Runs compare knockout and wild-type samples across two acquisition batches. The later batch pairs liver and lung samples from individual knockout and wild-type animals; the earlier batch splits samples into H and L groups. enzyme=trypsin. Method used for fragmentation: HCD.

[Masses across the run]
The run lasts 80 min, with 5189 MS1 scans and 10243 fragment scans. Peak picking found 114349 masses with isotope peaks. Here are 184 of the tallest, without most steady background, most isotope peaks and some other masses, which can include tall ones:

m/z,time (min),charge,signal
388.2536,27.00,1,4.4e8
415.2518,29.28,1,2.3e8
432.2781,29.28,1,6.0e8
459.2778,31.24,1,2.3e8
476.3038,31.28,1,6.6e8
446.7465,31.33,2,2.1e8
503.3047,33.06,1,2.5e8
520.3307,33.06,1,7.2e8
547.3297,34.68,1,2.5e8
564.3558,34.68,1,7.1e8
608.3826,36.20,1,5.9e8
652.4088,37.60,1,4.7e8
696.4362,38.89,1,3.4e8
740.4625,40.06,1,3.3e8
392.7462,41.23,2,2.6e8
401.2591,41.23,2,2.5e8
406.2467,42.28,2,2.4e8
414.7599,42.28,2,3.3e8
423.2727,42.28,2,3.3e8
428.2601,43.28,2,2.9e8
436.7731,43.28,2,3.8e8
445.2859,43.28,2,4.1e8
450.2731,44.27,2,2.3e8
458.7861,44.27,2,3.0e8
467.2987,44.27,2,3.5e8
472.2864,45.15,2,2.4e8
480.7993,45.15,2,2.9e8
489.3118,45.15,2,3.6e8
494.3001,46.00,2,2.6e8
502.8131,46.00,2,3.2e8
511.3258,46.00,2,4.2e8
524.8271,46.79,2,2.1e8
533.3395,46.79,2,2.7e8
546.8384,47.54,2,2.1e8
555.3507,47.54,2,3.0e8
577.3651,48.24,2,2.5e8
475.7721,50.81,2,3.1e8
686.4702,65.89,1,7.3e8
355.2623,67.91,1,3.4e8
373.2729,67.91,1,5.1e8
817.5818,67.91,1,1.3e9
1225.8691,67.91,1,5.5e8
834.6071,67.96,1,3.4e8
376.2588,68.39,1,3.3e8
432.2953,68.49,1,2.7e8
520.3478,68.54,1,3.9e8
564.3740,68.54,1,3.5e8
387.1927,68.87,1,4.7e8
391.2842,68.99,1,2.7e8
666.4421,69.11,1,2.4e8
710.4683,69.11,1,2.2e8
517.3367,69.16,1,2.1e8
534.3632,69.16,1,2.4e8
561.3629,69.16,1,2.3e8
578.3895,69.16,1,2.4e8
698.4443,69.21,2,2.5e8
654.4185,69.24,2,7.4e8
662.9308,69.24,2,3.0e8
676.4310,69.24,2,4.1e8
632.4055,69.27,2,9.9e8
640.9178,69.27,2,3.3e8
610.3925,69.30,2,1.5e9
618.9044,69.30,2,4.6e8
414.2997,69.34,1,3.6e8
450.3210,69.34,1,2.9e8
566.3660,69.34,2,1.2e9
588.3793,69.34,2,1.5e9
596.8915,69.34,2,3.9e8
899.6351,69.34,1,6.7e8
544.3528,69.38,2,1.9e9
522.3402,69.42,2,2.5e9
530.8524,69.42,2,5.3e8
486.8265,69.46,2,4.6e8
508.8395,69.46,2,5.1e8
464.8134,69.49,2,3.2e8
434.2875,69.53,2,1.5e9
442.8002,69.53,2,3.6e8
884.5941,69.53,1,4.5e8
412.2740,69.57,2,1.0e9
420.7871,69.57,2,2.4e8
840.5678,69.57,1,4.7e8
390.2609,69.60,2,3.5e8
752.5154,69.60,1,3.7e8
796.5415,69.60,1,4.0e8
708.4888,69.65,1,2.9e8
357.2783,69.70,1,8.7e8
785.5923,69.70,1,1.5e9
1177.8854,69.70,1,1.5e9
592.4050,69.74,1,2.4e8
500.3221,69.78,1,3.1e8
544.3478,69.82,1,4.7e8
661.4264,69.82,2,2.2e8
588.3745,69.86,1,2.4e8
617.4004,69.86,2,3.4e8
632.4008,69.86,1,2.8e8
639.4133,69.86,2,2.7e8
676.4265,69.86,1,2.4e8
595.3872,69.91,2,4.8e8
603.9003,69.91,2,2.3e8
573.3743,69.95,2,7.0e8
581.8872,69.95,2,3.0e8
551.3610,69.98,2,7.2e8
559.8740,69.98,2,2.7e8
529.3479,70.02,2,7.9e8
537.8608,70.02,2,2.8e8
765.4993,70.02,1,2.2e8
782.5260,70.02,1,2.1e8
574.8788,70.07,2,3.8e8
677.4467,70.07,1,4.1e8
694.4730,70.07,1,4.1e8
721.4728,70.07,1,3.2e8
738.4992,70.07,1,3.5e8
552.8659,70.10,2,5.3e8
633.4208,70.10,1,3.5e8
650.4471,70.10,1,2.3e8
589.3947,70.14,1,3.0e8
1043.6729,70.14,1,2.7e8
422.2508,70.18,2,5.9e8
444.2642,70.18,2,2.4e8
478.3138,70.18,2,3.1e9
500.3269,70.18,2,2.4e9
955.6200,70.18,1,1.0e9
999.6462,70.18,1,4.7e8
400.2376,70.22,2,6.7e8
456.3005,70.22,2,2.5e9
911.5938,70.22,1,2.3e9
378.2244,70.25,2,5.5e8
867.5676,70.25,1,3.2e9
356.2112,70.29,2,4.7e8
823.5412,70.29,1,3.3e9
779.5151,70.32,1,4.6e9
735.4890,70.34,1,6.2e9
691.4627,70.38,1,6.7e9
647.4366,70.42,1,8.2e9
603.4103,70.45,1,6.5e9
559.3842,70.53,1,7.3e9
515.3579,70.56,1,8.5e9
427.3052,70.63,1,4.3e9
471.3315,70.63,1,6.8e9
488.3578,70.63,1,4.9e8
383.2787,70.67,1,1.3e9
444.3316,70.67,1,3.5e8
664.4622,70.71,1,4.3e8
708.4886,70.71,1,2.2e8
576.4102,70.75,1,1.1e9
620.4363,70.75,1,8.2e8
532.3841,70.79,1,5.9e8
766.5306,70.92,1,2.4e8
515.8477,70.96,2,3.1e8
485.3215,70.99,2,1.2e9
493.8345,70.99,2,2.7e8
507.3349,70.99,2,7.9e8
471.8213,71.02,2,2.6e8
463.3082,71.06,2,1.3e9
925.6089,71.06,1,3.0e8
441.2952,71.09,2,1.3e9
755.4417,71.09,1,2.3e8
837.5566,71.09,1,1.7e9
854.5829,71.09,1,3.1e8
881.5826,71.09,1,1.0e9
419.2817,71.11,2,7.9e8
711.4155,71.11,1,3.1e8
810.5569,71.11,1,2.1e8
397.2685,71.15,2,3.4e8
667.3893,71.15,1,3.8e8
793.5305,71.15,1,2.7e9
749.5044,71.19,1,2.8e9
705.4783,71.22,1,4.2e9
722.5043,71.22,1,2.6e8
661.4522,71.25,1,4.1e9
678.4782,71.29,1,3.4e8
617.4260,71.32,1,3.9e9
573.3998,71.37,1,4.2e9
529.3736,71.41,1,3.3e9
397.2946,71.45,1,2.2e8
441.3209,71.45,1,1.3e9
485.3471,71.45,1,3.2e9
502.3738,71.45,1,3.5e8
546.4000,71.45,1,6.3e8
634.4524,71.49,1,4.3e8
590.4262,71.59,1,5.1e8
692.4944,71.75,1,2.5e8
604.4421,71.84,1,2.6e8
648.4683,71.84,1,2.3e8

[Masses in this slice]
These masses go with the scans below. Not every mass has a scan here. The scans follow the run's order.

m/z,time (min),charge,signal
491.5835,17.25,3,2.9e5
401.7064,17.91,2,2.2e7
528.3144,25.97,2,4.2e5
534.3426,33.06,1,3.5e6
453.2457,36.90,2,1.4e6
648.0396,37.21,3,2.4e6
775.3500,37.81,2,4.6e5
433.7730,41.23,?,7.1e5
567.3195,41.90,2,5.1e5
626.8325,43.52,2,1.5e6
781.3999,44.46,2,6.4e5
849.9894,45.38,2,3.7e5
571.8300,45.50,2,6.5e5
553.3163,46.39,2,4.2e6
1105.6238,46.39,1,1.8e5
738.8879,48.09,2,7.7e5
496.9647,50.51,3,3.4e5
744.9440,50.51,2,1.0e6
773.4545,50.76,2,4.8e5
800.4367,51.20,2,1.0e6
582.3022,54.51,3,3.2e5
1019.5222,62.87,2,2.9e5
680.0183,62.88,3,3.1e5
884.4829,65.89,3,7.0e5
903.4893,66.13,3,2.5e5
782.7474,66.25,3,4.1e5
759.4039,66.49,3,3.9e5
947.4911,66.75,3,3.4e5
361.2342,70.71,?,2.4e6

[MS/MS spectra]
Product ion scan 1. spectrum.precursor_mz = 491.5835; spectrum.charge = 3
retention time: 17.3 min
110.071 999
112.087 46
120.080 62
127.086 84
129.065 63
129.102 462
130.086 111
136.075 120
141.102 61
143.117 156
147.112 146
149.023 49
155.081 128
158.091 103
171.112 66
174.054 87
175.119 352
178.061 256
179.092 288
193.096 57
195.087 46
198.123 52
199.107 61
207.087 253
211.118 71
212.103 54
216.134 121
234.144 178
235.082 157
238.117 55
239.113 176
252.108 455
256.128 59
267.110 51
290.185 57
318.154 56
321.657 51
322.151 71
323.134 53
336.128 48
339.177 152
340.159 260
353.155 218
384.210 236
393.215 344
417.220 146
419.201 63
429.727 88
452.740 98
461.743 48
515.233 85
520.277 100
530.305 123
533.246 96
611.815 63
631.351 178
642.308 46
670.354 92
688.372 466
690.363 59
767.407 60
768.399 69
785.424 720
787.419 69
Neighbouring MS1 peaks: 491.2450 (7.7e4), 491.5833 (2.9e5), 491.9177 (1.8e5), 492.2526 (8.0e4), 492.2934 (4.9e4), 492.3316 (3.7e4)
What each peak is: {"y1 +R": 175.12, "y3 +NQ": 417.22, "y4 +L": 530.31, "y5 +T": 631.35, "y6 +G": 688.37, "y7 +P": 785.42, "y7^2": 393.22, "y8^2 +H": 461.74, "b2 +[Carbamidomethyl]-GH": 252.11, "b3 +T": 353.16, "y1-NH3": 158.09, "y7-H2O": 767.41, "y7-NH3": 768.40, "y7-H2O^2": 384.21, "y8-H2O^2": 452.74, "b5-H2O": 533.25, "int PG-CO": 127.09, "int PG": 155.08, "int TP-CO": 171.11, "int TP": 199.11, "int HT-CO": 211.12, "int PGT-H2O": 238.12, "int HT": 239.11, "int PGT": 256.13, "immonium H": 110.07, "immonium R-NH3": 112.09}
Suggested sequence: [Carbamidomethyl]-GHTPTHPGTLNQR
Confidence: 65%
Could also be: GH[Carbamidomethyl]TPTHPGTLNQR (5%)
Positional isomers that this scan does not fully resolve.

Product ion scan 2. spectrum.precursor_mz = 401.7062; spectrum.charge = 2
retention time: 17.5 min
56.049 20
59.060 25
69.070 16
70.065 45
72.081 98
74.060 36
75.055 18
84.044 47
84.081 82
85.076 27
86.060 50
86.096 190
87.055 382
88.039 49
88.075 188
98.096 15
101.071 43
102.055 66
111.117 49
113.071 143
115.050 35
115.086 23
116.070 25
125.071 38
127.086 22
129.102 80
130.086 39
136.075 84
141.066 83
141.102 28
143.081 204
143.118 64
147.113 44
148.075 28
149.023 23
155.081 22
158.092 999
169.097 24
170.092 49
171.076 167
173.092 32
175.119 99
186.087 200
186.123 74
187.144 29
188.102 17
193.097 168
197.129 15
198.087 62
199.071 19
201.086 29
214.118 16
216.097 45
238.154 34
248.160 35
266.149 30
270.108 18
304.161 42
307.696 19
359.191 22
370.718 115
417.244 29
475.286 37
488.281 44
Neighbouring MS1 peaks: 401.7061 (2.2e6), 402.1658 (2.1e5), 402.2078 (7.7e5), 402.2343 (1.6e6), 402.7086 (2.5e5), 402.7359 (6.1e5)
What each peak is: {"y1 +R": 175.12, "y2 +E": 304.16, "y3 +L": 417.24, "y4 +A": 488.28, "b2 +AN": 186.09, "a2": 158.09, "immonium E-H2O": 84.04, "immonium L/I": 86.10, "immonium N": 87.06, "immonium E": 102.06}
Suggested sequence: ANEALER
Confidence: 55%
Could also be: none found

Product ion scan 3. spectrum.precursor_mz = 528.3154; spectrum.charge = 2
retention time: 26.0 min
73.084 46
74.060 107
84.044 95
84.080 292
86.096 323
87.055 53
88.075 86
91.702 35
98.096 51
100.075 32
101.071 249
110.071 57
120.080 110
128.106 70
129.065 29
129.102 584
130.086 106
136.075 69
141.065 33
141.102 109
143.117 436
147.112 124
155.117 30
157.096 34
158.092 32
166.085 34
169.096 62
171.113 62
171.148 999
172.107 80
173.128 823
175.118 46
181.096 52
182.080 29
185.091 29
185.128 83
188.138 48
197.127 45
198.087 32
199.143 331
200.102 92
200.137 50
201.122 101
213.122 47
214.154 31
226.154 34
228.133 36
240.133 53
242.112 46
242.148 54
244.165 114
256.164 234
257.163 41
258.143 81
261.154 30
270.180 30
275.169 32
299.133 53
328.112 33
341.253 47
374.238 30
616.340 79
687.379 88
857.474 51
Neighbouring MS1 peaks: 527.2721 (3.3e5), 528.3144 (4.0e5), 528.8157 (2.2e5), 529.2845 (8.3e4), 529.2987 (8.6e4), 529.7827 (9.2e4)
What each peak is: {"y1 +K": 147.11, "y2 +Q": 275.17, "y3 +V": 374.24, "y6 +GNA": 616.34, "y7 +A": 687.38, "y9 +GL": 857.47, "b2 +VV": 199.14, "b3 +G": 256.16, "y1-H2O": 129.10, "y1-NH3": 130.09, "y2-NH3": 258.14, "a2": 171.15, "int GLA": 242.15, "int VGL": 270.18, "immonium Q-NH3": 84.04, "immonium K-NH3": 84.08, "immonium L/I": 86.10, "immonium N": 87.06, "immonium Q": 101.07}
Suggested sequence: VVGLAGNAVQK
Confidence: 99%
Could also be: none found

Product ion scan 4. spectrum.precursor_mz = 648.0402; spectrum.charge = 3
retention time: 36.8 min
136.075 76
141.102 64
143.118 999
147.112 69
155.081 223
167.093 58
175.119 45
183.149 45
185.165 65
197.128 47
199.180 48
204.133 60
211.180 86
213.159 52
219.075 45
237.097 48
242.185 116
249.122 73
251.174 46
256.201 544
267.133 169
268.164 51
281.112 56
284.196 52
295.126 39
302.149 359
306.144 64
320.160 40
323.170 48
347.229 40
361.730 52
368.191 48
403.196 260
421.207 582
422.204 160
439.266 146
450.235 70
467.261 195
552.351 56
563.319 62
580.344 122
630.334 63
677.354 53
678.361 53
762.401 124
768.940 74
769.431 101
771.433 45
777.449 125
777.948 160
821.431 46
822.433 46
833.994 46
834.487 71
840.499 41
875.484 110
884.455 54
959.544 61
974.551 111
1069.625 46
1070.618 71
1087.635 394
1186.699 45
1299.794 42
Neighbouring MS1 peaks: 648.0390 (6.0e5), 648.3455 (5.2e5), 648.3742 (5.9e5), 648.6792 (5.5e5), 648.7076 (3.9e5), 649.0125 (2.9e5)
What each peak is: {"y1 +R": 175.12, "y8": 1069.63, "y12^2": 777.95, "y13^2 +L": 834.49, "y14^3 +A": 580.34, "b10^2": 563.32, "y12-H2O^2": 768.94, "y12-NH3^2": 769.43, "b15-NH3^2": 875.48}
Suggested sequence: MAALESLRPRLC[Carbamidomethyl]RLVR via the M+1 peak
Confidence: 70%
Could also be: none found

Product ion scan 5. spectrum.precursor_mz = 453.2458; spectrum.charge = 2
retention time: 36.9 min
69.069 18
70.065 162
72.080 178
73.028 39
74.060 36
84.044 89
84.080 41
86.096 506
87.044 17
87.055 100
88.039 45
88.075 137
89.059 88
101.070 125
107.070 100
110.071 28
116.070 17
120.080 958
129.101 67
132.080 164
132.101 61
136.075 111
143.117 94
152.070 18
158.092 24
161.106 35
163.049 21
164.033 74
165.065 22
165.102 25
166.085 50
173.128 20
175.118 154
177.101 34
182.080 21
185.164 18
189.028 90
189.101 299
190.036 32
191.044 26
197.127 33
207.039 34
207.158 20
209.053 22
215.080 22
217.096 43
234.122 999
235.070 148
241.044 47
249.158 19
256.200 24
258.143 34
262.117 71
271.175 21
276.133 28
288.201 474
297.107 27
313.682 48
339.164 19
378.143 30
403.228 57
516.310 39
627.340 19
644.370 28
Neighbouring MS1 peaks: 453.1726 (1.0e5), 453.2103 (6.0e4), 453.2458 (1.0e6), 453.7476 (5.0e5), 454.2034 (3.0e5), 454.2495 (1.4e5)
What each peak is: {"y1 +R": 175.12, "y2 +I": 288.20, "y3 +D": 403.23, "y4 +L": 516.31, "y5 +Q": 644.37, "b2 +[Carbamidomethyl]-GF": 262.12, "y1-NH3": 158.09, "y2-NH3": 271.18, "y5-NH3": 627.34, "y5-H2O^2": 313.68, "a1": 87.06, "a2": 234.12, "int FQ": 276.13, "immonium Q-NH3": 84.04, "immonium L/I": 86.10, "immonium D": 88.04, "immonium Q": 101.07, "immonium F": 120.08}
Suggested sequence: [Carbamidomethyl]-GFQLDIR
Confidence: 70%
Could also be: none found

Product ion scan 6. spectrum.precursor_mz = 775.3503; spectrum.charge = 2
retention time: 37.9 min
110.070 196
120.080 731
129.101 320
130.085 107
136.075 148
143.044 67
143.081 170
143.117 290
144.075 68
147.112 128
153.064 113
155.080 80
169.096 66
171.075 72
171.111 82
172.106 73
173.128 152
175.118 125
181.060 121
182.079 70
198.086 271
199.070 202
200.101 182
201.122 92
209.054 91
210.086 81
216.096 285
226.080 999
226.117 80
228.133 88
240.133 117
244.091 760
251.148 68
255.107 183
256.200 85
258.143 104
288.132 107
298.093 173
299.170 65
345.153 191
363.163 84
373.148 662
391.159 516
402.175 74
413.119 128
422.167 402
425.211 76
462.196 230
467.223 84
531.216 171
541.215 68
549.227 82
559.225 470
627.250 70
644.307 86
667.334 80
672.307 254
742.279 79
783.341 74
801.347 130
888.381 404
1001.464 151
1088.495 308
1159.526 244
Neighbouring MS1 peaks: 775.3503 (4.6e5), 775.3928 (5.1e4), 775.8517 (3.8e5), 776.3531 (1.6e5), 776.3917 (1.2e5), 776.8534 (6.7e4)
What each peak is: {"y1 +K": 147.11, "y3 +C[Carbamidomethyl]D": 422.17, "y4 +H": 559.23, "y5 +L": 672.31, "y6 +E": 801.35, "y7 +S": 888.38, "y8 +L": 1001.46, "b2 +[Carbamidomethyl]-GT": 216.10, "b3 +F": 363.16, "b5 +AD": 549.23, "y1-H2O": 129.10, "y1-NH3": 130.09, "y4-H2O": 541.22, "y6-H2O": 783.34, "b2-H2O": 198.09, "b3-H2O": 345.15, "b5-H2O": 531.22, "int HC[Carbamidomethyl]D": 413.12, "int SELH": 467.22, "immonium H": 110.07, "immonium F": 120.08}
Suggested sequence: [Carbamidomethyl]-GTFADLSELHC[Carbamidomethyl]DK
Confidence: 55%
Could also be: none found

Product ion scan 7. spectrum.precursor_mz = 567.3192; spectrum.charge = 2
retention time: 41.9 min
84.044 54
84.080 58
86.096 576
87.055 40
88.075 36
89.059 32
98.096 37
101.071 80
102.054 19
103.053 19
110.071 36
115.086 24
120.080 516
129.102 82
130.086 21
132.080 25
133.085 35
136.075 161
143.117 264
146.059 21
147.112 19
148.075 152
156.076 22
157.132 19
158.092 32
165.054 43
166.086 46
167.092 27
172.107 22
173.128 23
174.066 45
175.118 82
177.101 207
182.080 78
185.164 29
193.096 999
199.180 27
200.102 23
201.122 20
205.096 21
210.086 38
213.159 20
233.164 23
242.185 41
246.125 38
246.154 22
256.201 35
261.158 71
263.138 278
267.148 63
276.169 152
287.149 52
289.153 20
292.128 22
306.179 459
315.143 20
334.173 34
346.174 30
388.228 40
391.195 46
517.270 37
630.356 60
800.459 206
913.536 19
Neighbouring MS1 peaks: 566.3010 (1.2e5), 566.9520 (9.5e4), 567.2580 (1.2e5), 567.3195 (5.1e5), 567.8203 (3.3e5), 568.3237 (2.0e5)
What each peak is: {"y1 +R": 175.12, "y3 +NV": 388.23, "y4 +E": 517.27, "y5 +L": 630.36, "y7 +GL": 800.46, "y8 +L": 913.54, "b2 +[Carbamidomethyl]-YL": 334.17, "b3 +G": 391.20, "y1-NH3": 158.09, "a1": 193.10, "a2": 306.18, "immonium E-H2O": 84.04, "immonium L/I": 86.10, "immonium N": 87.06, "immonium E": 102.05, "immonium Y": 136.08}
Suggested sequence: [Carbamidomethyl]-YLGLLENVR
Confidence: 75%
Could also be: none found

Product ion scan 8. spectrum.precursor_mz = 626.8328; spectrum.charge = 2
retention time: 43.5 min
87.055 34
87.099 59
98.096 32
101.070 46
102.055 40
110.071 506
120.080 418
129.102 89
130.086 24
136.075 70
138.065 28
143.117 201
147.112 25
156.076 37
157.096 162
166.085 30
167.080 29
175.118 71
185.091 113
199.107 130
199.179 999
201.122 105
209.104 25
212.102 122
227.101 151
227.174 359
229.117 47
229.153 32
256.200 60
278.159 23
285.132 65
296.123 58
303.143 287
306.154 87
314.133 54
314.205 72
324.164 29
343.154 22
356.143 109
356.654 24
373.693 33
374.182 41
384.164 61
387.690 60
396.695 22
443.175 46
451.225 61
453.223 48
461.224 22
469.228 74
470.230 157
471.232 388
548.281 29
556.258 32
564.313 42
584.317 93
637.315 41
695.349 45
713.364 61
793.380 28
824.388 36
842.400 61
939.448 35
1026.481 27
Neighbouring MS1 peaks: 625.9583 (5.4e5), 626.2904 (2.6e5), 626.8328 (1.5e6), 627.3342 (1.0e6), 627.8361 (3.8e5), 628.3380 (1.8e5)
What each peak is: {"y1 +F": 166.09, "y2 +H": 303.14, "y3 +A": 374.18, "y4 +P": 471.23, "y5 +L": 584.32, "y6 +E": 713.36, "y7 +E": 842.40, "y8 +P": 939.45, "y8^2": 470.23, "y9 +S": 1026.48, "b2 +LI": 227.17, "b3 +S": 314.21, "y2-H2O": 285.13, "y4-H2O": 453.22, "y6-H2O": 695.35, "y7-H2O": 824.39, "y8-H2O^2": 461.22, "a2": 199.18, "int SP-CO": 157.10, "int SP-H2O": 167.08, "int SP": 185.09, "int PE-CO": 199.11, "int IS": 201.12, "int AH": 209.10, "int PE": 227.10, "int SPE-H2O": 296.12, "int PAH": 306.15, "int SPE": 314.13, "int PEE": 356.14, "int SPEE": 443.18, "int PEEL": 469.23, "int PEELPA": 637.32, "immonium E": 102.06, "immonium H": 110.07, "immonium F": 120.08}
Suggested sequence: LISPEELPAHF
Confidence: 99%
Could also be: none found

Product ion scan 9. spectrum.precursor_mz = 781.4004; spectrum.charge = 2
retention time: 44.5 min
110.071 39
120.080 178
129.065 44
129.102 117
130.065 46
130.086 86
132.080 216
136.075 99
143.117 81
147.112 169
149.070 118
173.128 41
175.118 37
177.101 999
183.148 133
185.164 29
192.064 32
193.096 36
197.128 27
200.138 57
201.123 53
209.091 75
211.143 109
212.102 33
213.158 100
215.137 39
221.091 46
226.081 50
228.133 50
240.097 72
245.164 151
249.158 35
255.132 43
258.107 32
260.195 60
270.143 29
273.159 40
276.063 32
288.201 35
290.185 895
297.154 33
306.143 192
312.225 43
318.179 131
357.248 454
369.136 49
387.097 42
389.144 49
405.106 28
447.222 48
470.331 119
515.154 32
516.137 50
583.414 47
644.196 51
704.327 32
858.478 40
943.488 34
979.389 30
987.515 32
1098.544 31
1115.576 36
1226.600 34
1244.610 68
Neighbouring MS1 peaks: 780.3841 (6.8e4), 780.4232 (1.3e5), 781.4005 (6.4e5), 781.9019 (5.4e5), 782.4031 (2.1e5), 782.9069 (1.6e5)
What each peak is: {"y1 +K": 147.11, "y2 +L": 260.20, "y3 +P": 357.25, "y4 +L": 470.33, "y5 +I": 583.41, "y7 +C[Carbamidomethyl]D": 858.48, "y8 +E": 987.52, "y9 +Q": 1115.58, "y10 +E": 1244.61, "b2 +[Carbamidomethyl]-FL": 318.18, "b3 +E": 447.22, "b5 +QE": 704.33, "b7 +C[Carbamidomethyl]D": 979.39, "y1-H2O": 129.10, "y1-NH3": 130.09, "y9-NH3": 1098.54, "y10-H2O": 1226.60, "a1": 177.10, "a2": 290.19, "int LP-CO": 183.15, "int LP": 211.14, "int EQ-H2O": 240.10, "int EQ": 258.11, "int C[Carbamidomethyl]D": 276.06, "int EC[Carbamidomethyl]D-H2O": 387.10, "int C[Carbamidomethyl]DI": 389.14, "int EC[Carbamidomethyl]D": 405.11, "immonium F": 120.08}
Suggested sequence: [Carbamidomethyl]-FLEQEC[Carbamidomethyl]DILPLK
Confidence: 70%
Could also be: none found

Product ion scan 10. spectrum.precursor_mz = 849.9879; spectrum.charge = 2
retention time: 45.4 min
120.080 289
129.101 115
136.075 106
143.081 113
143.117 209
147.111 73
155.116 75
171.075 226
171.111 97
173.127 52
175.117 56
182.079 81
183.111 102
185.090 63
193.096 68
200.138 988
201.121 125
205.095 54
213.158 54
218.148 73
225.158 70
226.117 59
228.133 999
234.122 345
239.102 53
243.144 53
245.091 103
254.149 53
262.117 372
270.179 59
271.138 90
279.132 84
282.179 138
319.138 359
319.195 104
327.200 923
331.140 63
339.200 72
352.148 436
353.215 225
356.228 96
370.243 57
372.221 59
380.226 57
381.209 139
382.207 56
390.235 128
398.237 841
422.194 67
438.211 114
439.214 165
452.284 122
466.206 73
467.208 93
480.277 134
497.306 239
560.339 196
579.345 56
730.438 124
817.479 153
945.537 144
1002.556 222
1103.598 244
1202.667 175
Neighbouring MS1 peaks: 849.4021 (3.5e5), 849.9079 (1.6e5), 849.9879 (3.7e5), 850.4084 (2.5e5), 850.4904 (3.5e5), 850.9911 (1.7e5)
What each peak is: {"y1 +K": 147.11, "y2 +A": 218.15, "y3 +T": 319.20, "y4 +A": 390.24, "y6 +GL": 560.34, "y8 +GL": 730.44, "y9 +S": 817.48, "y11 +GA": 945.54, "y12 +G": 1002.56, "y13 +T": 1103.60, "y14 +V": 1202.67, "b2 +[Carbamidomethyl]-GL": 228.13, "b3 +V": 327.20, "b4 +A": 398.24, "b5 +V": 497.31, "y1-H2O": 129.10, "y2-NH3": 201.12, "y4-H2O": 372.22, "b4-H2O": 380.23, "a2": 200.14, "a4": 370.24, "int VA-CO": 143.12, "int VA": 171.11, "int LV": 213.16, "int VAV": 270.18}
Suggested sequence: [Carbamidomethyl]-GLVAVVTGGASGLGLATAK
Confidence: 65%
Could also be: none found

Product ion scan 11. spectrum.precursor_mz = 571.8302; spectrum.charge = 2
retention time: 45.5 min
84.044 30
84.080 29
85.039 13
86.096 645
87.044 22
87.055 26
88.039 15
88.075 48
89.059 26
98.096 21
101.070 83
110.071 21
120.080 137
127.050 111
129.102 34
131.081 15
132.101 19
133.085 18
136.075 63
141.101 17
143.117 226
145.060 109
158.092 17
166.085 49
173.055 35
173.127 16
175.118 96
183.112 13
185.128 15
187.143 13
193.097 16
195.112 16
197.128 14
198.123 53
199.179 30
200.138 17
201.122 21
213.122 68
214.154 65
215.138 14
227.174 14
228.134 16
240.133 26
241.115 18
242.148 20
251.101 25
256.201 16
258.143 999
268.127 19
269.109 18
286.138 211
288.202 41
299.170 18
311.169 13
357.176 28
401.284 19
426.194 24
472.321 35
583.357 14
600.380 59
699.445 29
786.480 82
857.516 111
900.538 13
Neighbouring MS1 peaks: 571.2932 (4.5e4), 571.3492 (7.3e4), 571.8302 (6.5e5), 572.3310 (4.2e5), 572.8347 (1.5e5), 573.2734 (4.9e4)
What each peak is: {"y1 +R": 175.12, "y2 +L": 288.20, "y3 +L": 401.28, "y4 +A": 472.32, "y5 +Q": 600.38, "y6 +V": 699.45, "y7 +S": 786.48, "y8 +A": 857.52, "b1 +[Carbamidomethyl]-D": 173.06, "b2 +L": 286.14, "b3 +A": 357.18, "y1-NH3": 158.09, "y5-NH3": 583.36, "b2-H2O": 268.13, "b4-H2O": 426.19, "a1": 145.06, "a2": 258.14, "int LA": 185.13, "int LL-CO": 199.18, "int VQ-CO": 200.14, "int LL": 227.17, "int VQ": 228.13, "int VQA": 299.17, "immonium Q-NH3": 84.04, "immonium L/I": 86.10, "immonium D": 88.04, "immonium Q": 101.07}
Suggested sequence: [Carbamidomethyl]-DLASVQALLR
Confidence: 85%
Could also be: none found

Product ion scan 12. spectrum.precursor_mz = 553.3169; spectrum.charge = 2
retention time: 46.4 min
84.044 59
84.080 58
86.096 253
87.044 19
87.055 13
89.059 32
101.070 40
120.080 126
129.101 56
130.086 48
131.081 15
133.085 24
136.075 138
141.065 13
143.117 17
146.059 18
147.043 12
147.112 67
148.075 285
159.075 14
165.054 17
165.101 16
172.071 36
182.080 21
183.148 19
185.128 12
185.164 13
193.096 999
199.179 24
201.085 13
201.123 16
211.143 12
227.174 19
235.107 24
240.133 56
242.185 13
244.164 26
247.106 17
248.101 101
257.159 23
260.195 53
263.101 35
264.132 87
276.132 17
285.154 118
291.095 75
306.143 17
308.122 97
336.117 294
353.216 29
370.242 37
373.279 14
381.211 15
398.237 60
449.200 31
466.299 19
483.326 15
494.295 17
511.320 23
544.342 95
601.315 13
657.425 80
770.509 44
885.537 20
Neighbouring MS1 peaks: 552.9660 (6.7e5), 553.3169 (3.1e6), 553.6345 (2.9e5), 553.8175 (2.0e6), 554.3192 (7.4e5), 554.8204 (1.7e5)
What each peak is: {"y1 +K": 147.11, "y2 +L": 260.20, "y3 +I": 373.28, "y4^2 +N": 244.16, "y5 +G": 544.34, "y6 +I": 657.43, "y7 +I": 770.51, "y8 +D": 885.54, "b2 +[Carbamidomethyl]-YD": 336.12, "b3 +I": 449.20, "y1-H2O": 129.10, "y1-NH3": 130.09, "y2-H2O": 242.19, "a1": 193.10, "a2": 308.12, "int GN": 172.07, "int II-CO": 199.18, "int II": 227.17, "int IGN": 285.15, "int IIGN": 398.24, "immonium K-NH3": 84.08, "immonium L/I": 86.10, "immonium N": 87.06, "immonium Y": 136.08}
Suggested sequence: [Carbamidomethyl]-YDIIGNILK
Confidence: 90%
Could also be: none found

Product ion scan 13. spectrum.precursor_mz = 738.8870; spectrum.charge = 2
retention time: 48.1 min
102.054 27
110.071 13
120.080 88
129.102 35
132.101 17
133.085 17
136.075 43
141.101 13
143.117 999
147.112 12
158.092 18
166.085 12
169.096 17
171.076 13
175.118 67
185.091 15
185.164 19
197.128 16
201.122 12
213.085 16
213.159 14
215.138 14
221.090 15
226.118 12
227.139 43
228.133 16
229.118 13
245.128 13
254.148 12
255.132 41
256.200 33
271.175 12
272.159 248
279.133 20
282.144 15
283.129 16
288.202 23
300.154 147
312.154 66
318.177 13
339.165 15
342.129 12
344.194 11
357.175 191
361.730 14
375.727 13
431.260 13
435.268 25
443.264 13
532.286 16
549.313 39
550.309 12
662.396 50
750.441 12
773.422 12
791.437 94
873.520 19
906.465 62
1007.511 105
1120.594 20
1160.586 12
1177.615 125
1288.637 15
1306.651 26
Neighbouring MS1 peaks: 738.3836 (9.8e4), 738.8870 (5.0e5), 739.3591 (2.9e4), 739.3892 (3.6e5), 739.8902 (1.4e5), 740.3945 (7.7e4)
What each peak is: {"y1 +R": 175.12, "y2 +L": 288.20, "y3 +F": 435.27, "y4 +N": 549.31, "y5 +I": 662.40, "y6 +E": 791.44, "y7 +D": 906.47, "y8 +T": 1007.51, "y9 +L": 1120.59, "y10 +G": 1177.62, "y11 +E": 1306.65, "b2 +[Carbamidomethyl]-LE": 300.15, "b3 +G": 357.18, "y1-NH3": 158.09, "y2-NH3": 271.18, "y4-NH3": 532.29, "y6-H2O": 773.42, "y10-NH3": 1160.59, "y11-H2O": 1288.64, "b2-H2O": 282.14, "b3-H2O": 339.17, "a1": 143.12, "a2": 272.16, "int LT-H2O": 197.13, "int LT": 215.14, "int IN": 228.13, "immonium E": 102.05, "immonium F": 120.08}
Suggested sequence: [Carbamidomethyl]-LEGLTDEINFLR
Confidence: 80%
Could also be: none found

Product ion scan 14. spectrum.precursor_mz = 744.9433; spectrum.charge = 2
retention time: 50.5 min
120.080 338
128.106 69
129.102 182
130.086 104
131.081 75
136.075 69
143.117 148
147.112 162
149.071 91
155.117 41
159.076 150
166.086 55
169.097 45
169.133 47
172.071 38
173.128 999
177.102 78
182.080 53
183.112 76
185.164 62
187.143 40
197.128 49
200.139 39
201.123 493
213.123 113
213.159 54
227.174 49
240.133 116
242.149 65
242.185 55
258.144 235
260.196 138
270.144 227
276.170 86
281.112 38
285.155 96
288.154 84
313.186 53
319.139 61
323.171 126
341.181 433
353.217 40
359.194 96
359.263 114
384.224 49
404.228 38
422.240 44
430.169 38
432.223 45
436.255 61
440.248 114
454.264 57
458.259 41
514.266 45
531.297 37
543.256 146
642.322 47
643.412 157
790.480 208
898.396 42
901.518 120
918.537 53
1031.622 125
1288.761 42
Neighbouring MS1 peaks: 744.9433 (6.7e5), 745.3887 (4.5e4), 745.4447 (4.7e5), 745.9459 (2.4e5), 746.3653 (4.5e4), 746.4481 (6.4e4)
What each peak is: {"y1 +K": 147.11, "y2 +L": 260.20, "y3 +V": 359.26, "y6 +GNI": 643.41, "y7 +F": 790.48, "y8 +Q": 918.54, "y9 +L": 1031.62, "y12 +SAV": 1288.76, "b2 +TV": 201.12, "b3 +S": 288.15, "b4 +A": 359.19, "b5 +V": 458.26, "y1-H2O": 129.10, "y1-NH3": 130.09, "y2-H2O": 242.19, "y8-NH3": 901.52, "b2-H2O": 183.11, "b3-H2O": 270.14, "b4-H2O": 341.18, "b5-H2O": 440.25, "a2": 173.13, "int SA-CO": 131.08, "int SA": 159.08, "int GN": 172.07, "int VL-CO": 185.16, "int VL": 213.16, "int VSA-H2O": 240.13, "int LQ": 242.15, "int VSA": 258.14, "int GNI": 285.16, "int FGN": 319.14, "int GNIV": 384.22, "int FGNI": 432.22, "immonium F": 120.08}
Suggested sequence: TVSAVLQFGNIVLK
Confidence: 99%
Could also be: none found

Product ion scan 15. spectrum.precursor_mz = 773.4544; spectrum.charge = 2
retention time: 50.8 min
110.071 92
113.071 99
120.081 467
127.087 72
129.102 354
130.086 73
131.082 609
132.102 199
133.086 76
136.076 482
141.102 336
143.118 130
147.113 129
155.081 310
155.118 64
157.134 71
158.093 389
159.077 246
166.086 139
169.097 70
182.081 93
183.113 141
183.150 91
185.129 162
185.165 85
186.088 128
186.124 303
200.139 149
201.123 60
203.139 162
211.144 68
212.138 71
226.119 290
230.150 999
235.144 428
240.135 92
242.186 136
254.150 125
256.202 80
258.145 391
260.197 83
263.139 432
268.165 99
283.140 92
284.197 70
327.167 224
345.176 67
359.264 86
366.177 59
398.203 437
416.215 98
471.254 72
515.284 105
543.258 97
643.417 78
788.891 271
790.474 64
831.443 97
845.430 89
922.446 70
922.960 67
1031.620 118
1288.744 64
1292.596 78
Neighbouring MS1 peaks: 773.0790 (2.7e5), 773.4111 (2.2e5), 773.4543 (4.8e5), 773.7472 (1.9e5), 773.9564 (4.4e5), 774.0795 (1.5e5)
Against scan 14, this peptide measures about 57.02 Da heavier. Shared peaks include that scan's y1, y2, y3, y6, y7, y9 and y12. Shifted by that mass: that scan's b2 to 258.15, b3 to 345.18, b4 to 416.22, b5 to 515.28.
What each peak is: {"y1 +K": 147.11, "y2 +L": 260.20, "y3 +V": 359.26, "y6 +GNI": 643.42, "y7 +F": 790.47, "y9 +LQ": 1031.62, "y12 +SAV": 1288.74, "b1 +[Carbamidomethyl]-T": 159.08, "b2 +V": 258.15, "b3 +S": 345.18, "b4 +A": 416.22, "b5 +V": 515.28, "y1-H2O": 129.10, "y1-NH3": 130.09, "y2-H2O": 242.19, "b2-H2O": 240.14, "b3-H2O": 327.17, "b4-H2O": 398.20, "a1": 131.08, "a2": 230.15, "int AVL": 284.20, "immonium F": 120.08}
Suggested sequence: [Carbamidomethyl]-TVSAVLQFGNIVLK
Confidence: 90%
Could also be: none found

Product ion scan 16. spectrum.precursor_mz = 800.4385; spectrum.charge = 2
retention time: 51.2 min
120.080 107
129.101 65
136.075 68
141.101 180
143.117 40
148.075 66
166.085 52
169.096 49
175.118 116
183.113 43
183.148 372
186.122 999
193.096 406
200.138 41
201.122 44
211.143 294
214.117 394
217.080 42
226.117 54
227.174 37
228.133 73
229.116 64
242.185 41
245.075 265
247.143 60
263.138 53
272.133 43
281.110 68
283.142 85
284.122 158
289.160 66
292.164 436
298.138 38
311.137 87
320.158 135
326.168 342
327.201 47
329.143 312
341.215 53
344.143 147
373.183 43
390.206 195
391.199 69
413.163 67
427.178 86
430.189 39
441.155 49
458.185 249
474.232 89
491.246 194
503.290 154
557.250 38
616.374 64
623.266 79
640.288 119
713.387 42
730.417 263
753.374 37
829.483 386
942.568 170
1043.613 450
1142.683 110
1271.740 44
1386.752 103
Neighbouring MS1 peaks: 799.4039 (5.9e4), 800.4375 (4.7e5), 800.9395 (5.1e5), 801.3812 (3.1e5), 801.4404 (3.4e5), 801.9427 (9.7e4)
What each peak is: {"y1 +R": 175.12, "y2 +N": 289.16, "y3 +T": 390.21, "y4 +L": 503.29, "y5 +I": 616.37, "y6 +N": 730.42, "y7 +V": 829.48, "y8 +I": 942.57, "y9 +T": 1043.61, "y10 +V": 1142.68, "y12 +DE": 1386.75, "b2 +[Carbamidomethyl]-GV": 214.12, "b3 +D": 329.14, "b4 +E": 458.19, "b5 +V": 557.25, "y2-NH3": 272.13, "y3-NH3": 373.18, "y6-NH3": 713.39, "b3-H2O": 311.14, "b6-H2O": 640.29, "b7-H2O": 753.37, "a2": 186.12, "a4": 430.19, "int VT-H2O": 183.11, "int NI-CO": 200.14, "int VT": 201.12, "int DE-CO": 217.08, "int IL": 227.17, "int NI": 228.13, "int EV": 229.12, "int DE": 245.08, "int IVN": 327.20, "int NIL": 341.22, "int VDE": 344.14}
Suggested sequence: [Carbamidomethyl]-GVDEVTIVNILTNR
Confidence: 60%
Could also be: none found

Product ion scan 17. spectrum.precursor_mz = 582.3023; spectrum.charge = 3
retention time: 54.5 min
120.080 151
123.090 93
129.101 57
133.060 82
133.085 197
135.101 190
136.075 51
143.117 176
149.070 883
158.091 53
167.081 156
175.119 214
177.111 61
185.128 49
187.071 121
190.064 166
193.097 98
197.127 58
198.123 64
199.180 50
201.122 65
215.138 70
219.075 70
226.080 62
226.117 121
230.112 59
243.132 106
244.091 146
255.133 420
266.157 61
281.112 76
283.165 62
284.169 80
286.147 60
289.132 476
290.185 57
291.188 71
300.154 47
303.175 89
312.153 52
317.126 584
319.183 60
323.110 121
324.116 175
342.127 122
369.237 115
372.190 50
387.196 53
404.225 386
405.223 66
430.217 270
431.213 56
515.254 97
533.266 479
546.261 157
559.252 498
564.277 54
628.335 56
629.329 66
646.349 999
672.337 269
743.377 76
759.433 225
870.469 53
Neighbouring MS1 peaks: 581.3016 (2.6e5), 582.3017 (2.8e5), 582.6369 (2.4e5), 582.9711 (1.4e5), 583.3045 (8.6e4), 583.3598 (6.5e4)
What each peak is: {"y1 +R": 175.12, "y2 +Q": 303.18, "y3 +T": 404.23, "y4 +E": 533.27, "y5 +L": 646.35, "y6 +I": 759.43, "b2 +[Carbamidomethyl]-C[Carbamidomethyl]V": 317.13, "b4 +LE": 559.25, "b5 +L": 672.34, "b6 +A": 743.38, "y1-NH3": 158.09, "y2-NH3": 286.15, "y3-NH3": 387.20, "y4-H2O": 515.25, "y5-H2O": 628.34, "y5-NH3": 629.33, "y7-NH3": 870.47, "a1": 190.06, "a2": 289.13, "int LA": 185.13, "int AD": 187.07, "int LE-CO": 215.14, "int TQ": 230.11, "int LE": 243.13, "int DQ": 244.09, "int LAD": 300.15}
Suggested sequence: [Carbamidomethyl]-C[Carbamidomethyl]VLELADQILETQR
Confidence: 75%
Could also be: none found

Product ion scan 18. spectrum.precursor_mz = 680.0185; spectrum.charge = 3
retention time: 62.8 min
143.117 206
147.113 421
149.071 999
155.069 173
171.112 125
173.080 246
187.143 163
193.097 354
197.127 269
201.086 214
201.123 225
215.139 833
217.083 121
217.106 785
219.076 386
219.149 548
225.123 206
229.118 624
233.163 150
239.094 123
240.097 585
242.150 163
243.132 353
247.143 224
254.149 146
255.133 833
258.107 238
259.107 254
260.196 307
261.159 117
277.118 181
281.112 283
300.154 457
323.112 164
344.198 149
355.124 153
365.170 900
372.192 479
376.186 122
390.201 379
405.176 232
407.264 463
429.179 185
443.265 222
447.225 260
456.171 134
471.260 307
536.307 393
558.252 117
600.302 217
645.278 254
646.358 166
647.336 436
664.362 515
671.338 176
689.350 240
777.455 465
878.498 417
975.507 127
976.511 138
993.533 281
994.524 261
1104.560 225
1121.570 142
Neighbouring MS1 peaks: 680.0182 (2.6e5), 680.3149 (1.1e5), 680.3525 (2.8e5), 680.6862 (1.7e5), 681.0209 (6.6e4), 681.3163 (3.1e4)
What each peak is: {"y1 +K": 147.11, "y2 +L": 260.20, "y3 +F": 407.26, "y4 +E": 536.31, "y5 +Q": 664.36, "y6 +L": 777.46, "y7 +T": 878.50, "y8 +D": 993.53, "y9 +Q": 1121.57, "b2 +EL": 243.13, "b3 +F": 390.20, "b6 +VEA": 689.35, "y5-H2O": 646.36, "y5-NH3": 647.34, "y8-H2O": 975.51, "y8-NH3": 976.51, "y9-NH3": 1104.56, "b2-H2O": 225.12, "b3-H2O": 372.19, "b4-H2O": 471.26, "b5-H2O": 600.30, "b6-H2O": 671.34, "a2": 215.14, "int VEA": 300.15, "int FVE": 376.19, "int QEF": 405.18, "int FVEA": 447.23}
Suggested sequence: ELFVEAVEQDTLQEFLK
Confidence: 99%
Could also be: none found

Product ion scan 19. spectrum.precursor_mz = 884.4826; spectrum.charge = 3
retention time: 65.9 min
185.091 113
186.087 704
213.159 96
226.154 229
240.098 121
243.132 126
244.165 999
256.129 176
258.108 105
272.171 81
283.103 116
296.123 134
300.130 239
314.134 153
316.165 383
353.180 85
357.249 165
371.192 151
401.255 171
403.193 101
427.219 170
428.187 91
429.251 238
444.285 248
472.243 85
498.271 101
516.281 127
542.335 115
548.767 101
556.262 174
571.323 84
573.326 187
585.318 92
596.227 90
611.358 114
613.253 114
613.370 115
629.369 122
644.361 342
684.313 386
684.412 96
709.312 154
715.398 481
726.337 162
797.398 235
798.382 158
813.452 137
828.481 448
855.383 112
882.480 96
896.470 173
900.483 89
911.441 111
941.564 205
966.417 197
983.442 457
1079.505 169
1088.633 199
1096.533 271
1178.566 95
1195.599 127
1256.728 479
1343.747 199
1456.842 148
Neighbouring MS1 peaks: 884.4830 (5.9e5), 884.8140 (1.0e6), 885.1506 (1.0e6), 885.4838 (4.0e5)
What each peak is: {"y2 +PK": 244.17, "y3 +L": 357.25, "y4 +S": 444.29, "y5 +E": 573.33, "y6 +A": 644.36, "y7 +A": 715.40, "y8 +L": 828.48, "y9 +I": 941.56, "y10 +F": 1088.63, "y12 +PA": 1256.73, "y13 +S": 1343.75, "y14 +L": 1456.84, "b2 +NA": 186.09, "b3 +N": 300.13, "b6 +PSE": 613.25, "b7 +L": 726.34, "b8 +E": 855.38, "b9 +Q": 983.44, "b10 +I": 1096.53, "b11 +V": 1195.60, "y2-H2O": 226.15, "b3-NH3": 283.10, "b6-NH3": 596.23, "b7-NH3": 709.31, "b9-NH3": 966.42, "b10-NH3": 1079.51, "b11-NH3": 1178.57, "int PS": 185.09, "int IV": 213.16, "int EQ-H2O": 240.10, "int EL": 243.13, "int SPA": 256.13, "int EQ": 258.11, "int PSE-H2O": 296.12, "int PSE": 314.13, "int PAF": 316.17, "int LEQ-H2O": 353.18, "int LEQ": 371.19, "int PSEL": 427.22, "int PAFI": 429.25, "int PAFIL": 542.34, "int PSELE": 556.26, "int PAFILA": 613.37}
Suggested sequence: NANPSELEQIVLSPAFILAAESLPK
Confidence: 99%
Could also be: none found

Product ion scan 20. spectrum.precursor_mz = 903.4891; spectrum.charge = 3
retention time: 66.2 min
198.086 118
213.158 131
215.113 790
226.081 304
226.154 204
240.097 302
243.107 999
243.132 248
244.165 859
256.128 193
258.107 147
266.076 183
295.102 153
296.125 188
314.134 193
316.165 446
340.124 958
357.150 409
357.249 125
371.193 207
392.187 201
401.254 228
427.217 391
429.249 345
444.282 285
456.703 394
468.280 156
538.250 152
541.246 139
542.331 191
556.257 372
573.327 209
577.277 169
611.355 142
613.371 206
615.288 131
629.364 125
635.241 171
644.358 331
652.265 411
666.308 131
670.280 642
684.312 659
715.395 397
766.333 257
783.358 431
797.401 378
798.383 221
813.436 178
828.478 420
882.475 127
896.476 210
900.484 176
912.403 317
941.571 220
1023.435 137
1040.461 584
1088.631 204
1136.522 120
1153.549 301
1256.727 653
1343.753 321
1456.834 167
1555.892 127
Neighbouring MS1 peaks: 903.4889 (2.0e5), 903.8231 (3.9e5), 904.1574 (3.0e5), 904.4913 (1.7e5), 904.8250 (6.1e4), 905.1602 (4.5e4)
What each peak is: {"y2 +PK": 244.17, "y3 +L": 357.25, "y4 +S": 444.28, "y5 +E": 573.33, "y6 +A": 644.36, "y7 +A": 715.40, "y8 +L": 828.48, "y9 +I": 941.57, "y10 +F": 1088.63, "y12 +PA": 1256.73, "y13 +S": 1343.75, "y14 +L": 1456.83, "y15 +V": 1555.89, "b2 +[Carbamidomethyl]-NA": 243.11, "b3 +N": 357.15, "b6 +PSE": 670.28, "b7 +L": 783.36, "b8 +E": 912.40, "b9 +Q": 1040.46, "b10 +I": 1153.55, "y2-H2O": 226.15, "b2-NH3": 226.08, "b3-NH3": 340.12, "b6-H2O": 652.27, "b7-NH3": 766.33, "b9-NH3": 1023.44, "b10-NH3": 1136.52, "a2": 215.11, "int IV": 213.16, "int EQ-H2O": 240.10, "int EL": 243.13, "int SPA": 256.13, "int EQ": 258.11, "int PSE-H2O": 296.13, "int PSE": 314.13, "int PAF": 316.17, "int LEQ": 371.19, "int PSEL": 427.22, "int PAFI": 429.25, "int PAFIL": 542.33, "int PSELE": 556.26, "int PAFILA": 613.37}
Suggested sequence: [Carbamidomethyl]-NANPSELEQIVLSPAFILAAESLPK
Confidence: 40%
Could also be: none found

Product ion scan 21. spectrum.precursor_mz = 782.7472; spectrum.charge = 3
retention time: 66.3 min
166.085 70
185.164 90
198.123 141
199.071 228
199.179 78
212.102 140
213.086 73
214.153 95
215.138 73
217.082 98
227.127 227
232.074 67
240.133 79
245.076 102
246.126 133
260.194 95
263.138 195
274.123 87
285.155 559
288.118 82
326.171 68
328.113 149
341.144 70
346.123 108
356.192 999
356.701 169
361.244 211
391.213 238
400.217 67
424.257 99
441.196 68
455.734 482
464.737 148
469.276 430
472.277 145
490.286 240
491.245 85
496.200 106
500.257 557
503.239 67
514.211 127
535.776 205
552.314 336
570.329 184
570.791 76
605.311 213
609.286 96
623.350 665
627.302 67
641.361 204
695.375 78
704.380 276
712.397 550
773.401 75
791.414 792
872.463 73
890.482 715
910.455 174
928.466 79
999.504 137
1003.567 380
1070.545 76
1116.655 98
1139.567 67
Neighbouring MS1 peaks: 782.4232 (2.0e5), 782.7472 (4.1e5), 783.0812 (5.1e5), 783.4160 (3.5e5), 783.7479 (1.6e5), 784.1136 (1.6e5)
What each peak is: {"y2 +IK": 260.19, "y3 +T": 361.24, "y4 +E": 490.29, "y5 +D": 605.31, "y6 +V": 704.38, "y7 +S": 791.41, "y8 +V": 890.48, "y9 +I": 1003.57, "y10 +L": 1116.66, "b2 +[Carbamidomethyl]-IN": 285.16, "b3 +A": 356.19, "b4 +L": 469.28, "b5 +T": 570.33, "b6 +A": 641.36, "b7 +A": 712.40, "b9 +SE": 928.47, "b10 +A": 999.50, "b11 +A": 1070.55, "y4-H2O": 472.28, "y7-H2O": 773.40, "y8-H2O": 872.46, "b5-H2O": 552.31, "b6-H2O": 623.35, "b7-NH3": 695.38, "b9-H2O": 910.46, "int SE-H2O": 199.07, "int LT": 215.14, "int SE": 217.08, "int AC[Carbamidomethyl]": 232.07, "int DE": 245.08, "int C[Carbamidomethyl]L-CO": 246.13, "int C[Carbamidomethyl]L": 274.12, "int ASE": 288.12, "int DET-H2O": 328.11, "int DET": 346.12, "int NALT": 400.22}
Suggested sequence: [Carbamidomethyl]-INALTAASEAAC[Carbamidomethyl]LIVSVDETIK
Confidence: 70%
Could also be: none found

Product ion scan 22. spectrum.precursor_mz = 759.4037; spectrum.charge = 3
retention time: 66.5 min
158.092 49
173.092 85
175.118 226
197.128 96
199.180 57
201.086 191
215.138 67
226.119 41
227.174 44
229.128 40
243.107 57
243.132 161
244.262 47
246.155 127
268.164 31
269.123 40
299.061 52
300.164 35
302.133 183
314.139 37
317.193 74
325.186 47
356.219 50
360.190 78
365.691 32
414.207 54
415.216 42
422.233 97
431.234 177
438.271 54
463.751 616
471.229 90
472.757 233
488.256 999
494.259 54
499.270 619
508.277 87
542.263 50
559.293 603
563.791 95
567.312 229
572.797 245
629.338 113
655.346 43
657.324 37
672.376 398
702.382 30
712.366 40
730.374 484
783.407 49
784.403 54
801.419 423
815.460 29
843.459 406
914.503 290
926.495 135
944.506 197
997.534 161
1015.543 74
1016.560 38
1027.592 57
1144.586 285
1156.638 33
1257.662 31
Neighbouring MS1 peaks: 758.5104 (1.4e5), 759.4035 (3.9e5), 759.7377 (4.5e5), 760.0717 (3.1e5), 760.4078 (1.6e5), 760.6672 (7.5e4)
What each peak is: {"y1 +R": 175.12, "y8": 801.42, "y9 +L": 914.50, "y10 +T": 1015.54, "y10^2": 508.28, "b4": 471.23, "b6 +QL": 712.37, "b7 +A": 783.41, "y1-NH3": 158.09, "y10-H2O": 997.53, "y10-H2O^2": 499.27}
Suggested sequence: NRAEQLASVQYTLPKTAGGDR via the M+1 peak
Confidence: 80%
Could also be: none found

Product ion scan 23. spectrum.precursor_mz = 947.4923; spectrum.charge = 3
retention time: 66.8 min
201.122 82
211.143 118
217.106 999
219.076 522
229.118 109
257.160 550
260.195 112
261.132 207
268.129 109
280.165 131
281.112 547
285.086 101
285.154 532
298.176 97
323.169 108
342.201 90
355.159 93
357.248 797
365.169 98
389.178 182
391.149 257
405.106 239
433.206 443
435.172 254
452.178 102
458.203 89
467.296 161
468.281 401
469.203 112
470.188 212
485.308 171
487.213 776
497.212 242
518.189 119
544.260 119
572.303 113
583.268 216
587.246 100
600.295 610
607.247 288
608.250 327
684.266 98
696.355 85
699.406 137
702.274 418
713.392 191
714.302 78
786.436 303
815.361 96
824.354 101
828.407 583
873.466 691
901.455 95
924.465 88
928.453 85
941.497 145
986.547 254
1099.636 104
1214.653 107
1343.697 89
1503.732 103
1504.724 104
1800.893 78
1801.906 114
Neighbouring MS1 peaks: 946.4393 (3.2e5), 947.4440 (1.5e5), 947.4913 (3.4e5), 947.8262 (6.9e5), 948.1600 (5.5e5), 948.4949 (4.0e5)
What each peak is: {"y2 +LK": 260.20, "y3 +P": 357.25, "y4 +Q": 485.31, "y6 +VD": 699.41, "y7 +S": 786.44, "y8 +S": 873.47, "y9 +L": 986.55, "y10 +L": 1099.64, "y11 +D": 1214.65, "y12 +E": 1343.70, "y13 +C[Carbamidomethyl]": 1503.73, "y16 +PSL": 1800.89, "b2 +[Carbamidomethyl]-NL": 285.15, "b4 +SD": 487.21, "b5 +L": 600.30, "b6 +I": 713.39, "b7 +D": 828.41, "b8 +L": 941.50, "y4-H2O": 467.30, "y4-NH3": 468.28, "b2-NH3": 268.13, "b3-NH3": 355.16, "b4-H2O": 469.20, "b4-NH3": 470.19, "b5-NH3": 583.27, "b6-NH3": 696.36, "b8-NH3": 924.47, "a2": 257.16, "a5": 572.30, "int LS": 201.12, "int PL": 211.14, "int DL": 229.12, "int PSL-H2O": 280.17, "int PSL": 298.18, "int DLI": 342.20, "int C[Carbamidomethyl]ED": 405.11, "int PSLC[Carbamidomethyl]": 458.20, "int LC[Carbamidomethyl]ED": 518.19, "int PSLC[Carbamidomethyl]E": 587.25, "int PSLC[Carbamidomethyl]ED": 702.27, "y13 13C": 1504.72, "y16 13C": 1801.91}
Suggested sequence: [Carbamidomethyl]-NLSDLIDLVPSLC[Carbamidomethyl]EDLLSSVDQPLK
Confidence: 60%
Could also be: none found

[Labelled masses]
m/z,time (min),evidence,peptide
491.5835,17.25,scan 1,[Carbamidomethyl]-GHTPTHPGTLNQR (uncertain)
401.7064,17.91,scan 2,ANEALER (uncertain)
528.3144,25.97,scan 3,VVGLAGNAVQK
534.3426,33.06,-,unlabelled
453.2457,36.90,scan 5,[Carbamidomethyl]-GFQLDIR (uncertain)
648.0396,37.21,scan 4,MAALESLRPRLC[Carbamidomethyl]RLVR via the M+1 peak (uncertain)
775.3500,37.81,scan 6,[Carbamidomethyl]-GTFADLSELHC[Carbamidomethyl]DK (uncertain)
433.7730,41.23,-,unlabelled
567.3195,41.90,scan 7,[Carbamidomethyl]-YLGLLENVR (uncertain)
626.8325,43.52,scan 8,LISPEELPAHF
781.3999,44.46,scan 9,[Carbamidomethyl]-FLEQEC[Carbamidomethyl]DILPLK (uncertain)
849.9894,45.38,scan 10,[Carbamidomethyl]-GLVAVVTGGASGLGLATAK (uncertain)
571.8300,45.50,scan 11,[Carbamidomethyl]-DLASVQALLR
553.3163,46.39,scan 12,[Carbamidomethyl]-YDIIGNILK
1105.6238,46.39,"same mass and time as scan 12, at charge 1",[Carbamidomethyl]-YDIIGNILK
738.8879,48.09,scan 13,[Carbamidomethyl]-LEGLTDEINFLR (uncertain)
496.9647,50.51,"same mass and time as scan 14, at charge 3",TVSAVLQFGNIVLK
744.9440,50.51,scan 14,TVSAVLQFGNIVLK
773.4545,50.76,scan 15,[Carbamidomethyl]-TVSAVLQFGNIVLK
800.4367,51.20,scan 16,[Carbamidomethyl]-GVDEVTIVNILTNR (uncertain)
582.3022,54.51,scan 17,[Carbamidomethyl]-C[Carbamidomethyl]VLELADQILETQR (uncertain)
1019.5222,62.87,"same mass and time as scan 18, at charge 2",ELFVEAVEQDTLQEFLK
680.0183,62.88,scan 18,ELFVEAVEQDTLQEFLK
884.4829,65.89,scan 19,NANPSELEQIVLSPAFILAAESLPK
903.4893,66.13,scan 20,[Carbamidomethyl]-NANPSELEQIVLSPAFILAAESLPK (only a guess)
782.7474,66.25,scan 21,[Carbamidomethyl]-INALTAASEAAC[Carbamidomethyl]LIVSVDETIK (uncertain)
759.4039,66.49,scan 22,NRAEQLASVQYTLPKTAGGDR via the M+1 peak (uncertain)
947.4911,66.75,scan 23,[Carbamidomethyl]-NLSDLIDLVPSLC[Carbamidomethyl]EDLLSSVDQPLK (uncertain)
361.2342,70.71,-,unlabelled